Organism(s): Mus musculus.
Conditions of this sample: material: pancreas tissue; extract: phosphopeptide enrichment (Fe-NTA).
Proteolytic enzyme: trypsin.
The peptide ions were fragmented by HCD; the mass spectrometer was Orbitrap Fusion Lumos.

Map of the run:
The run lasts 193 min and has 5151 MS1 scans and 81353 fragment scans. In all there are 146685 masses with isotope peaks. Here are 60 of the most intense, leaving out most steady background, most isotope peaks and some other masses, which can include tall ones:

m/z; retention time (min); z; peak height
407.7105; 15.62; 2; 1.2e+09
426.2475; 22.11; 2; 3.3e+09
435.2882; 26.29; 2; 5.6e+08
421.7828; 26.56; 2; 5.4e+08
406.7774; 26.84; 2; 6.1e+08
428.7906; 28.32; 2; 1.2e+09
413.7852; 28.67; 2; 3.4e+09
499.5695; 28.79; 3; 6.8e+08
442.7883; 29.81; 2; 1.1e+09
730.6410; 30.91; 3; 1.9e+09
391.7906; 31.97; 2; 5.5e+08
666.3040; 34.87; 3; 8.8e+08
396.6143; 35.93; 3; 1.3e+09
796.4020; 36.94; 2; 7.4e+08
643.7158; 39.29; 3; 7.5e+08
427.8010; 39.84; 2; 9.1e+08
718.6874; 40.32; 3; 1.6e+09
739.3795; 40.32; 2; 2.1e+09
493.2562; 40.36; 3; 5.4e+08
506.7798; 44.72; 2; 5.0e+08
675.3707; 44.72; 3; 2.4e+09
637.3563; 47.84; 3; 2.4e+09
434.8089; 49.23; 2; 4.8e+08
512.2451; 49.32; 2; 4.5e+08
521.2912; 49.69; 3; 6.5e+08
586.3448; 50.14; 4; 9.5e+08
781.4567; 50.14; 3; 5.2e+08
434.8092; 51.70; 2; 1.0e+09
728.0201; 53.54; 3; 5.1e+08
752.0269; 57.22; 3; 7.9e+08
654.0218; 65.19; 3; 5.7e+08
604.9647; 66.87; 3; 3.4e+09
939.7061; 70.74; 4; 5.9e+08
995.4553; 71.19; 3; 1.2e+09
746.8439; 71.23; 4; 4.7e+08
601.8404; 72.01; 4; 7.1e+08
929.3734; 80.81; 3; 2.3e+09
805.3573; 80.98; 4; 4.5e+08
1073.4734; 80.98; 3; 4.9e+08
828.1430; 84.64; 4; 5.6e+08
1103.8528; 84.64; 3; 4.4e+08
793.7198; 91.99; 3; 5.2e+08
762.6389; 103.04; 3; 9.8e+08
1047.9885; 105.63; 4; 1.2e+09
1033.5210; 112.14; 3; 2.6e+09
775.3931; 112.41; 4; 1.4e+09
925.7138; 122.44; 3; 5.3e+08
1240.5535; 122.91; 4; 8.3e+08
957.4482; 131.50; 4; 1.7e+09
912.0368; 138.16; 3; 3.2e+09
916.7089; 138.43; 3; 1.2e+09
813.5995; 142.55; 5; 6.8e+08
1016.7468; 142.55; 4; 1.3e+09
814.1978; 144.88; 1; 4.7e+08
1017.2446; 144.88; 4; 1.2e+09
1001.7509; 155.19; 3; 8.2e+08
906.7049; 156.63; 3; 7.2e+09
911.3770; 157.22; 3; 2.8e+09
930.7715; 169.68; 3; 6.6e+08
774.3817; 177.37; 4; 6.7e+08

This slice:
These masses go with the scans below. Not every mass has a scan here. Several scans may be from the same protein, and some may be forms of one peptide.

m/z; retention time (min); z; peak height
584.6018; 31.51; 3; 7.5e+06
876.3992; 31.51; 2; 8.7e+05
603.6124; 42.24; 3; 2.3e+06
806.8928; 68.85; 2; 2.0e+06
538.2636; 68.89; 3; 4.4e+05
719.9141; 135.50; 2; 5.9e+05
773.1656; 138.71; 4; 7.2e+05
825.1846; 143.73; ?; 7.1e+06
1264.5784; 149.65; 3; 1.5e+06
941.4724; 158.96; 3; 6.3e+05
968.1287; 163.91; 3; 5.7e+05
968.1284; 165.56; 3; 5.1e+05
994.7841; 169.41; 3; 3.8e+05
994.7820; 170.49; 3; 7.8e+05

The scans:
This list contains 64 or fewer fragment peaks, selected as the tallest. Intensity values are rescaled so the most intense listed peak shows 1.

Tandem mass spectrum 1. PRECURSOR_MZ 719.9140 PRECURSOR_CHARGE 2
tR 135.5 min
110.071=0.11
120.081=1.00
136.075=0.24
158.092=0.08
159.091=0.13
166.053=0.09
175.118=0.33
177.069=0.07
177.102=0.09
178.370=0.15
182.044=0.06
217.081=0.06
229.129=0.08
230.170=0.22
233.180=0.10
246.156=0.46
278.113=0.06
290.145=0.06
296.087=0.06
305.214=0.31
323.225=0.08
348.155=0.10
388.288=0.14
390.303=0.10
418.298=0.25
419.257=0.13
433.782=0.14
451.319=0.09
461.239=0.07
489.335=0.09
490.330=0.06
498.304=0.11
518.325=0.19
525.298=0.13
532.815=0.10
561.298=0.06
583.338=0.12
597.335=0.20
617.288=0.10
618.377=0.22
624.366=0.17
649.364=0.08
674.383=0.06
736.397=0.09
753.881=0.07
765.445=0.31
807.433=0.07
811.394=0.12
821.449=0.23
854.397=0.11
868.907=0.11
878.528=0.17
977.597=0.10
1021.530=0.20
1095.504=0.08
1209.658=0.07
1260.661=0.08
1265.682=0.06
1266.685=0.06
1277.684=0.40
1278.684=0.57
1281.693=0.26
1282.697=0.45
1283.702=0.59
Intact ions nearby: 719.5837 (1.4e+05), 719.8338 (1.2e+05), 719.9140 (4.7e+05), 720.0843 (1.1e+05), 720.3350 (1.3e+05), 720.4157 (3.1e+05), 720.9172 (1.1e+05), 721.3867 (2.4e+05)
Marked peaks: imm. F = 120.081, y1-NH3 = 158.092, y1 = 175.118, cleaved tag = 305.214, internal-AEF = 348.155, a1 = 390.303, b1 = 418.298, internal-AEFL = 461.239, b2 = 489.335, y5 = 561.298, b3 = 618.377, y6 = 674.383, b4 = 765.445, y7 = 821.449, b5 = 878.528, y9 = 1021.530
Putative peptide: [TMTpro]-LAEFLGTEVR
Confidence: tentative, 45%
Alternatives: [TMTpro]-ALEFLGTEVR - speculative, 30%; another sequence or form - speculative, 25%

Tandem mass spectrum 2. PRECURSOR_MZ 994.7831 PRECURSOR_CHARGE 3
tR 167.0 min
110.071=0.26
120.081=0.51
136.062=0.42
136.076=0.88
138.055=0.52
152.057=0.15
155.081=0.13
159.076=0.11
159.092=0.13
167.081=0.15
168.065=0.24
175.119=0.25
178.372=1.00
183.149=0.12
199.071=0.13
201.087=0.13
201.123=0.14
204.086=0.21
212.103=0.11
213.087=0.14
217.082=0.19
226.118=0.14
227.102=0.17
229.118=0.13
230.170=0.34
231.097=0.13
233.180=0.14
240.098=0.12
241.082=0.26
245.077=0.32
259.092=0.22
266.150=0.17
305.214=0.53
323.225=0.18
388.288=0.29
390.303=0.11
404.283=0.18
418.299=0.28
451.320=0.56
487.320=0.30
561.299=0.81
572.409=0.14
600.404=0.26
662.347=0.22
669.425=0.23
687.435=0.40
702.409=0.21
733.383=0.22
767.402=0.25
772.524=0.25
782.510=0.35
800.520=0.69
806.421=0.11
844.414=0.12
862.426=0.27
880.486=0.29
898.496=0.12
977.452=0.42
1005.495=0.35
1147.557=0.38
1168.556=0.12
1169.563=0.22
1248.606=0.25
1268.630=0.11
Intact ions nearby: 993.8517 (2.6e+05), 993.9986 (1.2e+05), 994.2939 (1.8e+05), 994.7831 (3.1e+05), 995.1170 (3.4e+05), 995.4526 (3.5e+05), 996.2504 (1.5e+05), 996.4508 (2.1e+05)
Marked peaks: imm. Y = 136.076, y1 = 175.119, cleaved tag = 305.214, a1 = 390.303, b1 = 418.299, b2-H3PO4 = 487.320, y5 = 561.299, b3-H3PO4 = 600.404, y6 = 662.347, b4-H3PO4 = 687.435, y7 = 733.383, b4-H2O = 767.402, b5-H3PO4 = 800.520, y8-H2O = 844.414, y8 = 862.426, b5-H2O = 880.486, b5 = 898.496, y9 = 977.452, y11 = 1147.557, y12 = 1248.606
Putative peptide: [TMTpro]-LS[Phospho]ISLPS[Phospho]YES[Phospho]LTGLDEATPTSTR
Confidence: tentative, 60%
Alternatives: [TMTpro]-LS[Phospho]ISLPSY[Phospho]ES[Phospho]LTGLDEATPTSTR - speculative, 20%; [TMTpro]-LS[Phospho]ISLPS[Phospho]Y[Phospho]ESLTGLDEATPTSTR - speculative, 15%
Source protein: Transmembrane protein 51 (Tmem51, Q99LG1)

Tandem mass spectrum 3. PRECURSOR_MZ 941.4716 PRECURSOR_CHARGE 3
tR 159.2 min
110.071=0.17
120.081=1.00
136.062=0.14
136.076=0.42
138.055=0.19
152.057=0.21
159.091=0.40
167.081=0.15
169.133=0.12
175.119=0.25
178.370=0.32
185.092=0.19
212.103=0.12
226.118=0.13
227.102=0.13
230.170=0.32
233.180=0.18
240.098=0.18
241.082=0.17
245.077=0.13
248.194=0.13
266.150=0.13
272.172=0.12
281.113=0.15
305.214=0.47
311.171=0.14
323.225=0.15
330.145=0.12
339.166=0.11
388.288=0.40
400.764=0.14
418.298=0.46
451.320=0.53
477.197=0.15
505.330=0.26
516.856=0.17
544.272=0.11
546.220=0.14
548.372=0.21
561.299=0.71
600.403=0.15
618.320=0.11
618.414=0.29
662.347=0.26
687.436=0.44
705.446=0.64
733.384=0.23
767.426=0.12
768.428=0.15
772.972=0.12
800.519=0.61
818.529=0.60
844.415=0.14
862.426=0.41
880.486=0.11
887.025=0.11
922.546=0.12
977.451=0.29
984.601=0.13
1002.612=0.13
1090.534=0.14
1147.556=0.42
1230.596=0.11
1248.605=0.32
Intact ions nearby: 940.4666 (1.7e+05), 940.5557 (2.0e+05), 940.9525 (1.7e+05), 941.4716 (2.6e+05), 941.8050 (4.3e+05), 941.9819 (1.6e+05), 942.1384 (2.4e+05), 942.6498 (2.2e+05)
Marked peaks: imm. Y = 136.076, internal-PS-H2O = 167.081, y1 = 175.119, internal-PS = 185.092, internal-DE = 245.077, cleaved tag = 305.214, b1 = 418.298, internal-PSYE = 477.197, b2 = 505.330, y5-NH3 = 544.272, y5 = 561.299, b3-H2O = 600.403, b3 = 618.414, y6 = 662.347, b4-H2O = 687.436, b4 = 705.446, y7 = 733.384, b5-H2O = 800.519, b5 = 818.529, y8-H2O = 844.415, y8 = 862.426, y9 = 977.451, b7-H2O = 984.601, b7 = 1002.612, y10 = 1090.534, y11 = 1147.556, y12-H2O = 1230.596, y12 = 1248.605
Putative peptide: [TMTpro]-LSISLPSYES[Phospho]LTGLDEATPTSTR
Confidence: good, 85%
Alternatives: [TMTpro]-LSISLPS[Phospho]YESLTGLDEATPTSTR - speculative, 5%; [TMTpro]-LSISLPSY[Phospho]ESLTGLDEATPTSTR - speculative, 5%
Source protein: Transmembrane protein 51 (Tmem51, Q99LG1)

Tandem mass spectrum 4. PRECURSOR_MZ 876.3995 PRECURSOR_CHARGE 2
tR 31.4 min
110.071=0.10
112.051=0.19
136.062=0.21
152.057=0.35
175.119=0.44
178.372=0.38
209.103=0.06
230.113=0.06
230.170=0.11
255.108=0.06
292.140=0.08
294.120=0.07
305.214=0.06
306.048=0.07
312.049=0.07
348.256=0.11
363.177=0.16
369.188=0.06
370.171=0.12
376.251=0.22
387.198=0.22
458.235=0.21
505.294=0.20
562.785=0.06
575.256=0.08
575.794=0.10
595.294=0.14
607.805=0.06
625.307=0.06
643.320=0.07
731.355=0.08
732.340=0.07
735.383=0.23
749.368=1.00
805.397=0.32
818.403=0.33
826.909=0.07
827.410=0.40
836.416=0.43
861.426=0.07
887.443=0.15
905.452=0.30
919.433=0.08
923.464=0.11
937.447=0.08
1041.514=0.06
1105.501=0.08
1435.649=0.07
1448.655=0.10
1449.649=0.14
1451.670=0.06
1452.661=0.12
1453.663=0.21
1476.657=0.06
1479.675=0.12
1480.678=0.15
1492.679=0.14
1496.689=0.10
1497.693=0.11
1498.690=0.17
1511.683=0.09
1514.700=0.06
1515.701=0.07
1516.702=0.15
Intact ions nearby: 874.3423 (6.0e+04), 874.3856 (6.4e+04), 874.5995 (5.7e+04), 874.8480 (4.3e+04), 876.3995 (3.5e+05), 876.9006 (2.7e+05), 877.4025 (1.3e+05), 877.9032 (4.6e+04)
Marked peaks: imm. H = 110.071, y1 = 175.119, internal-HA = 209.103, internal-PGH = 292.140, cleaved tag = 305.214, a1 = 348.256, internal-PGHA = 363.177, y3-H2O = 369.188, y3-NH3 = 370.171, b1 = 376.251, y3 = 387.198, y4 = 458.235, b2 = 505.294, internal-PGHAPD = 575.256, y5 = 595.294, y7-H2O = 731.355, y7-NH3 = 732.340, b4 = 735.383, y7 = 749.368, precursor-H3PO4++ = 827.410, b6-H3PO4 = 905.452, y9-H3PO4 = 919.433
Putative peptide: [TMTpro]-AETETS[Phospho]PGHAPDR
Confidence: firm, 98%
Alternatives: n/a
Source protein: Transmembrane protein 51 (Tmem51, Q99LG1)

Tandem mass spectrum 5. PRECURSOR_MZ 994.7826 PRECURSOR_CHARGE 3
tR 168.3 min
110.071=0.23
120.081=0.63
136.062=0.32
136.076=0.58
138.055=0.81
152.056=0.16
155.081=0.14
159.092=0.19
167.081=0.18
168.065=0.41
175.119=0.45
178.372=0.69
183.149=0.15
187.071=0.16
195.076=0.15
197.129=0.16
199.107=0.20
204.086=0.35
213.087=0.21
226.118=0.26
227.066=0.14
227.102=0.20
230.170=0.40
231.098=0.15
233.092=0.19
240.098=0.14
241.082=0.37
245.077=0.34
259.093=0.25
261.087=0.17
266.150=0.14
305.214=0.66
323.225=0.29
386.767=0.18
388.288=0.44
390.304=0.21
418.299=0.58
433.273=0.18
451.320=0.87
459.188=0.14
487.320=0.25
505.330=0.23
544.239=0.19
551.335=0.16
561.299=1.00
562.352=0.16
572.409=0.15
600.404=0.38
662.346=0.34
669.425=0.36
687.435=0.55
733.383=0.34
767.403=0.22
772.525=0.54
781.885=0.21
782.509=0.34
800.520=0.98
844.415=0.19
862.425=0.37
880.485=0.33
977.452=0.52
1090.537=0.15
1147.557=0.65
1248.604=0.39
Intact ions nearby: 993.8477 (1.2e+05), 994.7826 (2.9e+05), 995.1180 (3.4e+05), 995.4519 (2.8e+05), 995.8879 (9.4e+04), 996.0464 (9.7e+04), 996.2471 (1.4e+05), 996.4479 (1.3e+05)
Marked peaks: imm. Y = 136.076, y1 = 175.119, cleaved tag = 305.214, a1 = 390.304, b1 = 418.299, b2-H3PO4 = 487.320, y5 = 561.299, b3-H3PO4 = 600.404, y6 = 662.346, b4-H3PO4 = 687.435, y7 = 733.383, b4-H2O = 767.403, b5-H3PO4 = 800.520, y8-H2O = 844.415, y8 = 862.425, b5-H2O = 880.485, y9 = 977.452, y10 = 1090.537, y11 = 1147.557, y12 = 1248.604
Putative peptide: [TMTpro]-LS[Phospho]ISLPS[Phospho]YES[Phospho]LTGLDEATPTSTR
Confidence: tentative, 45%
Alternatives: [TMTpro]-LS[Phospho]ISLPSY[Phospho]ES[Phospho]LTGLDEATPTSTR - speculative, 15%; [TMTpro]-LS[Phospho]ISLPS[Phospho]Y[Phospho]ESLTGLDEATPTSTR - speculative, 15%; [TMTpro]-LSIS[Phospho]LPS[Phospho]YES[Phospho]LTGLDEATPTSTR - speculative, 10%; another sequence or form - speculative, 15%
Source protein: Transmembrane protein 51 (Tmem51, Q99LG1)

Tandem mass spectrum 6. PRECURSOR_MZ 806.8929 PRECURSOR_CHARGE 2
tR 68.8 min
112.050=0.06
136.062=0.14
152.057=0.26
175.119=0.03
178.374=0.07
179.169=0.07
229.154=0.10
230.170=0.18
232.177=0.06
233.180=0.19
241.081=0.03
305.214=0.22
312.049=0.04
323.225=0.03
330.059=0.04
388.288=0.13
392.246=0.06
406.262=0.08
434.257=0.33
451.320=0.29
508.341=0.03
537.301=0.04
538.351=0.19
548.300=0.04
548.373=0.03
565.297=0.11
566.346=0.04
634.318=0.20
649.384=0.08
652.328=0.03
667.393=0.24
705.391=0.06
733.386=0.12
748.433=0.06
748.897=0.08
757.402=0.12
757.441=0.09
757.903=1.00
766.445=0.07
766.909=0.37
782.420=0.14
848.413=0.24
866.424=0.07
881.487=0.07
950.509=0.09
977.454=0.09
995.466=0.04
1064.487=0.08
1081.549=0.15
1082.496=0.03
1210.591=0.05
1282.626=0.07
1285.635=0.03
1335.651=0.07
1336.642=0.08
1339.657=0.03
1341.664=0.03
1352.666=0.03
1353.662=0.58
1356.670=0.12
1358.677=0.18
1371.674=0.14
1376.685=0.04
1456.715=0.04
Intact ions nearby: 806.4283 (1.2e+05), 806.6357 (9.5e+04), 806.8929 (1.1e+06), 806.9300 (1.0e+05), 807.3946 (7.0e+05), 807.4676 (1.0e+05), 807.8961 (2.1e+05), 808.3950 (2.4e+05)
Marked peaks: cleaved tag = 305.214, a1 = 406.262, b1 = 434.257, y1 = 451.320, a2 = 537.301, y2 = 538.351, b2 = 565.297, b3-H3PO4 = 634.318, y3-H2O = 649.384, y3 = 667.393, b4-H3PO4 = 733.386, precursor-H3PO4++ = 757.903, y4 = 782.420, b5-H3PO4 = 848.413, y5 = 881.487, y6-H3PO4 = 950.509, b6-H3PO4 = 977.454, b7-H3PO4 = 1064.487, y7-H3PO4 = 1081.549
Putative peptide: [TMTpro]-EMS[Phospho]VDESK[TMTpro]
Confidence: firm, 99%
Alternatives: n/a
Source protein: Leiomodin-1 (Lmod1, Q8BVA4)

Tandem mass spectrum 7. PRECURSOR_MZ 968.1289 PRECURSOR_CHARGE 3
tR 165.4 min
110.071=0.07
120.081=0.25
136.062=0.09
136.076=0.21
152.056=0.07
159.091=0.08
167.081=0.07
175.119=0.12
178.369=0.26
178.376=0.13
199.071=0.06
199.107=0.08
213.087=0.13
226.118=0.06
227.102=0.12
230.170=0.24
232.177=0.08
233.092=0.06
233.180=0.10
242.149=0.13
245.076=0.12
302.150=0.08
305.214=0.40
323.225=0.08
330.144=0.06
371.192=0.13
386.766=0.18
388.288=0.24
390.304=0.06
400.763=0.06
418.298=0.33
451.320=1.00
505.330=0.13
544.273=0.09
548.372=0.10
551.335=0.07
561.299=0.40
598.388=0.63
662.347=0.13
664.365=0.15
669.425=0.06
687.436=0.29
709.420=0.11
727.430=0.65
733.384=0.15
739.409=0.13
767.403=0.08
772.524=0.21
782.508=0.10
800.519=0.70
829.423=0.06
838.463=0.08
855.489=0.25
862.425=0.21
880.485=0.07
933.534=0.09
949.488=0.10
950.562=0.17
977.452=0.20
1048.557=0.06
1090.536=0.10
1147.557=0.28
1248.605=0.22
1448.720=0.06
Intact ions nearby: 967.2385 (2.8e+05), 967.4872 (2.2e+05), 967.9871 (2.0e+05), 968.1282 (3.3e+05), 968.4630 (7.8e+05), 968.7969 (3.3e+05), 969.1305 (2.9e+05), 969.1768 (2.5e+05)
Compared with scan 3, this peptide measures about 79.97 Da heavier. Shared peaks include scan 3's y5, y6, y7, y8, y9, y10, y11 and y12.
Marked peaks: imm. Y = 136.076, y1 = 175.119, cleaved tag = 305.214, internal-ATPT = 371.192, a1 = 390.304, b1 = 418.298, b2 = 505.330, y5-NH3 = 544.273, y5 = 561.299, y6 = 662.347, b4-H3PO4 = 687.436, y7 = 733.384, b4-H2O = 767.403, b5-H3PO4 = 800.519, y8 = 862.425, b5-H2O = 880.485, y9 = 977.452, y10 = 1090.536, y11 = 1147.557, y12 = 1248.605, y14 = 1448.720
Putative peptide: [TMTpro]-LSIS[Phospho]LPS[Phospho]YESLTGLDEATPTSTR
Confidence: fair, 65%
Alternatives: [TMTpro]-LSIS[Phospho]LPSY[Phospho]ESLTGLDEATPTSTR - speculative, 20%; [TMTpro]-LS[Phospho]ISLPS[Phospho]YESLTGLDEATPTSTR - speculative, 5%; [TMTpro]-LSIS[Phospho]LPSYES[Phospho]LTGLDEATPTSTR - speculative, 5%
Source protein: Transmembrane protein 51 (Tmem51, Q99LG1)

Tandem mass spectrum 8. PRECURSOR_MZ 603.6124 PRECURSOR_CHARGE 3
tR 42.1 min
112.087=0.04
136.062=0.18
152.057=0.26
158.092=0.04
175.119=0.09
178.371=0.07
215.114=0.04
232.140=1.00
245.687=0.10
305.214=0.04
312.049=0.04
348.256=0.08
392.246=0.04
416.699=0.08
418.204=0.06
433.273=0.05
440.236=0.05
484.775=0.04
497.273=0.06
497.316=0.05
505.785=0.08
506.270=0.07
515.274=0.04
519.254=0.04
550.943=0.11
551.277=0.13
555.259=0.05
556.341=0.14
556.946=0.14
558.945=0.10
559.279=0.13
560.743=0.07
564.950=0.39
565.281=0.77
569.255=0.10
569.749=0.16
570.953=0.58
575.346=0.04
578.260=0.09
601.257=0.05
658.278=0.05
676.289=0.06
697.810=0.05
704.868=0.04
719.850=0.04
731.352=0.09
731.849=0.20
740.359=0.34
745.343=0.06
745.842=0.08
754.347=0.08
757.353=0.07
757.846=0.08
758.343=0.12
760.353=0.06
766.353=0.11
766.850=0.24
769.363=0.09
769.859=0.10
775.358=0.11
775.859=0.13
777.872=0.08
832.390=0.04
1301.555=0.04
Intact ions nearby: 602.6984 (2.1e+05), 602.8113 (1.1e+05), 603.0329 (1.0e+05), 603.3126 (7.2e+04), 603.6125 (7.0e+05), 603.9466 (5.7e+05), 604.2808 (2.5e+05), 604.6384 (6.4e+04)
Marked peaks: imm. R-NH3 = 112.087, y1-NH3 = 158.092, y1 = 175.119, y2-NH3 = 215.114, y2 = 232.140, cleaved tag = 305.214, b1 = 392.246, y7++ = 416.699, y4 = 418.204, b5-H3PO4++ = 440.236, precursor-H3PO4+++ = 570.953, y6-H2O = 658.278, y6 = 676.289, b10-H3PO4++ = 740.359, y7 = 832.390
Putative peptide: [TMTpro]-SFS[Phospho]RDREEADGR
Confidence: fair, 70%
Alternatives: [TMTpro]-S[Phospho]FSRDREEADGR - speculative, 30%
Source protein: Leiomodin-1 (Lmod1, Q8BVA4)

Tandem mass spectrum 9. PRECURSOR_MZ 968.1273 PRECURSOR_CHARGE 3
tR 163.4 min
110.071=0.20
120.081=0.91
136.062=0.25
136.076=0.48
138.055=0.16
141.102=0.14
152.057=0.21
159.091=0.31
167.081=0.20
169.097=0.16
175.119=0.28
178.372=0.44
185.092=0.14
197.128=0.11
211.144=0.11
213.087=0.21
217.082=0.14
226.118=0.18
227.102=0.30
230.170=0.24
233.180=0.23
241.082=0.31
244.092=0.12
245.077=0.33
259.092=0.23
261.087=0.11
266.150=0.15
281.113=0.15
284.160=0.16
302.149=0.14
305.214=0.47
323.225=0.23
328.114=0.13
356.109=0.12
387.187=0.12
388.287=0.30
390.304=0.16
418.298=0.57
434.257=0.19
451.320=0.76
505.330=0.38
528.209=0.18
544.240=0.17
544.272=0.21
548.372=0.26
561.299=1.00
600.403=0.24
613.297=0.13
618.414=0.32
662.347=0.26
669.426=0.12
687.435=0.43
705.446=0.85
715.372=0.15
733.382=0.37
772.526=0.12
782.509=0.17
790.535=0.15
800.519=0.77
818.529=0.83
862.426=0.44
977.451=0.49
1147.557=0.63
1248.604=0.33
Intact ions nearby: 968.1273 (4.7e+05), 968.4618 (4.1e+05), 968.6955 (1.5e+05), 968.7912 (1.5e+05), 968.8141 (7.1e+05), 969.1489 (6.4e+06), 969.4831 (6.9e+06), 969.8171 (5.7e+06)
Against scan 3, this peptide measures about 79.97 Da heavier. The peaks in common include scan 3's y1, y5, y6, y7, y8, y9, y11 and y12.
Marked peaks: imm. Y = 136.076, y1 = 175.119, internal-LP = 211.144, internal-DE-CO = 217.082, internal-DE = 245.077, cleaved tag = 305.214, internal-TGLD = 387.187, a1 = 390.304, b1 = 418.298, b2 = 505.330, y5-NH3 = 544.272, y5 = 561.299, b3-H2O = 600.403, b3 = 618.414, y6 = 662.347, b4-H2O = 687.435, b4 = 705.446, y7-H2O = 715.372, y7 = 733.382, a5 = 790.535, b5-H2O = 800.519, b5 = 818.529, y8 = 862.426, y9 = 977.451, y11 = 1147.557, y12 = 1248.604
Putative peptide: [TMTpro]-LSISLPS[Phospho]YES[Phospho]LTGLDEATPTSTR
Confidence: fair, 65%
Alternatives: [TMTpro]-LSISLPS[Phospho]Y[Phospho]ESLTGLDEATPTSTR - speculative, 20%; [TMTpro]-LSISLPSY[Phospho]ES[Phospho]LTGLDEATPTSTR - speculative, 10%
Source protein: Transmembrane protein 51 (Tmem51, Q99LG1)

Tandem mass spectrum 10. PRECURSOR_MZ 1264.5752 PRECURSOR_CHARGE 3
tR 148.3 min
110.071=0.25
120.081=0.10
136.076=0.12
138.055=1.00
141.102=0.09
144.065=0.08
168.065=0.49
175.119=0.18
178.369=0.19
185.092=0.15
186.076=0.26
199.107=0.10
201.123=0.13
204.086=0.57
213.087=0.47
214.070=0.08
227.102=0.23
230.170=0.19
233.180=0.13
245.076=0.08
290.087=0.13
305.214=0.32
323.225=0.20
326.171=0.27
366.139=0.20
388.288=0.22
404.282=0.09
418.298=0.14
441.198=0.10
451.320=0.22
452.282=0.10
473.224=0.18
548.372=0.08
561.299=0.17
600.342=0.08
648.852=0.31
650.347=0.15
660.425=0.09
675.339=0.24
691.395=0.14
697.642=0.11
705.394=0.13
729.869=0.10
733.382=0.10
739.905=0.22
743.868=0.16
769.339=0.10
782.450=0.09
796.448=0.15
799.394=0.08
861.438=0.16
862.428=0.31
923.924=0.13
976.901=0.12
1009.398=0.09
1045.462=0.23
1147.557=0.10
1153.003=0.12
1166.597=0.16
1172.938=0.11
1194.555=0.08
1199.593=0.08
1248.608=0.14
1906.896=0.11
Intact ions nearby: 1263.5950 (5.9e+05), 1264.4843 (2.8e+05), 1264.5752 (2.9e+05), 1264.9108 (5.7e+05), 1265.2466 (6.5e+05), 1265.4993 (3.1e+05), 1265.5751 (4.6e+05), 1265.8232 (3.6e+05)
Marked peaks: imm. Y = 136.076, y1 = 175.119, cleaved tag = 305.214, y5 = 561.299, b9-H3PO4++ = 648.852, b10-H3PO4++ = 705.394, y7 = 733.382, b5 = 861.438, y8 = 862.428, y11 = 1147.557, y12 = 1248.608, y18-H3PO4 = 1906.896
Putative peptide: [TMTpro]-GQEQNPRLS[Phospho]IS[Phospho]LPSYES[Phospho]LTGLDEATPTSTR
Confidence: tentative, 40%
Alternatives: [TMTpro]-GQEQNPRLS[Phospho]IS[Phospho]LPS[Phospho]YESLTGLDEATPTSTR - speculative, 25%; [TMTpro]-GQEQNPRLS[Phospho]ISLPS[Phospho]YES[Phospho]LTGLDEATPTSTR - speculative, 10%; another sequence or form - speculative, 25%
Source protein: Transmembrane protein 51 (Tmem51, Q99LG1), if the peptide is right

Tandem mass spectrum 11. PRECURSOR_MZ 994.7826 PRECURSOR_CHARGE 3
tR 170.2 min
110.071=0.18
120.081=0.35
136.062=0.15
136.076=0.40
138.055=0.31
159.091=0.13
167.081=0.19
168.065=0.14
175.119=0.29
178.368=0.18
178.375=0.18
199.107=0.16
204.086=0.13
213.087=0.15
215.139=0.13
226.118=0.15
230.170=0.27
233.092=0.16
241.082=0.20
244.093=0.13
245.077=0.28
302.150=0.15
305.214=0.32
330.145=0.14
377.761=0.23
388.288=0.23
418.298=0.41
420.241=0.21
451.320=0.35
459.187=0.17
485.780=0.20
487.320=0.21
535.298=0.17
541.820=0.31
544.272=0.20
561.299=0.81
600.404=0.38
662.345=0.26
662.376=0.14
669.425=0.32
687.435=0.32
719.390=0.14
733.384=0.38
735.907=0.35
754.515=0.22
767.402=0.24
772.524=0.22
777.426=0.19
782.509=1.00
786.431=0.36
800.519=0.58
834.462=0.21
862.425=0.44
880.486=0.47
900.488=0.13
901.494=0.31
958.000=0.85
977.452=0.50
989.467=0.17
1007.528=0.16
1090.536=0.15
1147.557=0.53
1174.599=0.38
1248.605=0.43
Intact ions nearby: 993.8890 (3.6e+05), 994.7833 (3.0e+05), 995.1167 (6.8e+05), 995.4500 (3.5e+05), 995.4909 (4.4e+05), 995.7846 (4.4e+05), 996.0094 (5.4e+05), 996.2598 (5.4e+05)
Compared with scan 3, this peptide measures about 159.93 Da heavier. Recurring here: that scan's y5, y6, y7, y8, y9, y10, y11 and y12.
Marked peaks: imm. Y = 136.076, y1 = 175.119, cleaved tag = 305.214, b1 = 418.298, b2-H3PO4 = 487.320, y5-NH3 = 544.272, y5 = 561.299, b3-H3PO4 = 600.404, y6 = 662.345, b4-H3PO4 = 687.435, y7 = 733.384, b4-H2O = 767.402, b5-H3PO4 = 800.519, y8 = 862.425, b5-H2O = 880.486, y9 = 977.452, y10 = 1090.536, y11 = 1147.557, y12 = 1248.605
Putative peptide: [TMTpro]-LS[Phospho]ISLPS[Phospho]YES[Phospho]LTGLDEATPTSTR
Confidence: tentative, 55%
Alternatives: [TMTpro]-LS[Phospho]ISLPSY[Phospho]ES[Phospho]LTGLDEATPTSTR - speculative, 20%; [TMTpro]-LS[Phospho]ISLPS[Phospho]Y[Phospho]ESLTGLDEATPTSTR - speculative, 20%
Source protein: Transmembrane protein 51 (Tmem51, Q99LG1)

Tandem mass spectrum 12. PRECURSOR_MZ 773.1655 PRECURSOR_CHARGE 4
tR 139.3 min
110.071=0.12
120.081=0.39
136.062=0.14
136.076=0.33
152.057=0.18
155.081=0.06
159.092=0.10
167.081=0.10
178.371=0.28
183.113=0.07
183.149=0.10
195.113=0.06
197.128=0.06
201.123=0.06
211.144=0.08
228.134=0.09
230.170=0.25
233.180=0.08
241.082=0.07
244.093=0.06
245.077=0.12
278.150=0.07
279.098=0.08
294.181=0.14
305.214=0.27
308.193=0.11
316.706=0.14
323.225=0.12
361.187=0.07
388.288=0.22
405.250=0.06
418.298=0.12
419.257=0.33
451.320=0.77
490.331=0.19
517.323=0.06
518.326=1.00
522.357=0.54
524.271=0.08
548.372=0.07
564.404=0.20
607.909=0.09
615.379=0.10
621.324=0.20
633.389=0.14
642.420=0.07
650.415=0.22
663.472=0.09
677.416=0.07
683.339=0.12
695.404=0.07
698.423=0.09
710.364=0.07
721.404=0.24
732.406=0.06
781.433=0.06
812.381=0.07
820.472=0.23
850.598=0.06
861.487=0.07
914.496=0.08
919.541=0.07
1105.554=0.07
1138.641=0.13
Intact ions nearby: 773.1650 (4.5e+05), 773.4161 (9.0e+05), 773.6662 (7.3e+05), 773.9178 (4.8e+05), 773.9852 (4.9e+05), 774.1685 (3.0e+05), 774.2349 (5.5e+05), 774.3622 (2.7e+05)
Marked peaks: imm. Y = 136.076, internal-VPP = 294.181, cleaved tag = 305.214, internal-PPPL = 405.250, b1 = 419.257, y1 = 451.320, a2 = 490.331, b2 = 518.326, y2 = 522.357, internal-PPSIE = 524.271, b3 = 615.379, internal-PPPSIE = 621.324, y3-NH3 = 633.389, y3 = 650.415, internal-PPPLYD = 683.339, b4-NH3 = 695.404, y10++ = 732.406, b8 = 1138.641
Putative peptide: [TMTpro]-NVPPPSIEPLT[Phospho]PPPLYDEVQAK[TMTpro]
Confidence: fair, 75%
Alternatives: [TMTpro]-NVPPPS[Phospho]IEPLTPPPLYDEVQAK[TMTpro] - speculative, 5%; [TMTpro]-NVPPPSIEPLTPPPLY[Phospho]DEVQAK[TMTpro] - speculative, 5%
Source protein: Transmembrane protein 51 (Tmem51, Q99LG1)

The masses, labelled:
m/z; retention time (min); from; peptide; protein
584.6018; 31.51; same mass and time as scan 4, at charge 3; [TMTpro]-AETETS[Phospho]PGHAPDR; Tmem51
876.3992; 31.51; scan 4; [TMTpro]-AETETS[Phospho]PGHAPDR; Tmem51
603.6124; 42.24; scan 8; [TMTpro]-SFS[Phospho]RDREEADGR (site uncertain); Lmod1
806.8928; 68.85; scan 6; [TMTpro]-EMS[Phospho]VDESK[TMTpro]; Lmod1
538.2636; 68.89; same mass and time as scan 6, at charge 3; [TMTpro]-EMS[Phospho]VDESK[TMTpro]; Lmod1
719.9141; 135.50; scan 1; [TMTpro]-LAEFLGTEVR (only a guess); -
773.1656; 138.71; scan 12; [TMTpro]-NVPPPSIEPLT[Phospho]PPPLYDEVQAK[TMTpro] (site uncertain); Tmem51
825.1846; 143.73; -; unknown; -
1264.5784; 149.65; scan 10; [TMTpro]-GQEQNPRLS[Phospho]IS[Phospho]LPSYES[Phospho]LTGLDEATPTSTR (only a guess); Tmem51, if the peptide is right
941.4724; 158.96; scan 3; [TMTpro]-LSISLPSYES[Phospho]LTGLDEATPTSTR (site uncertain); Tmem51
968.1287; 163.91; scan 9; [TMTpro]-LSISLPS[Phospho]YES[Phospho]LTGLDEATPTSTR (site uncertain); Tmem51
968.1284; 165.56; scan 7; [TMTpro]-LSIS[Phospho]LPS[Phospho]YESLTGLDEATPTSTR (site uncertain); Tmem51
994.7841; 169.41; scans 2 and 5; [TMTpro]-LS[Phospho]ISLPS[Phospho]YES[Phospho]LTGLDEATPTSTR (site uncertain); Tmem51
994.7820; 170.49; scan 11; [TMTpro]-LS[Phospho]ISLPS[Phospho]YES[Phospho]LTGLDEATPTSTR (site uncertain); Tmem51

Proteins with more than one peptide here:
- Scans 2, 3, 4, 5, 7, 9, 11 and 12: 3 peptides of Transmembrane protein 51 (Tmem51, Q99LG1). These scans cover residues 150-185 and 220-241 of its 249 residues. Scan 10 may belong here too.
- Scans 6 and 8: 2 peptides of Leiomodin-1 (Lmod1, Q8BVA4). These scans cover residues 83-90 and 133-144 of its 595 residues.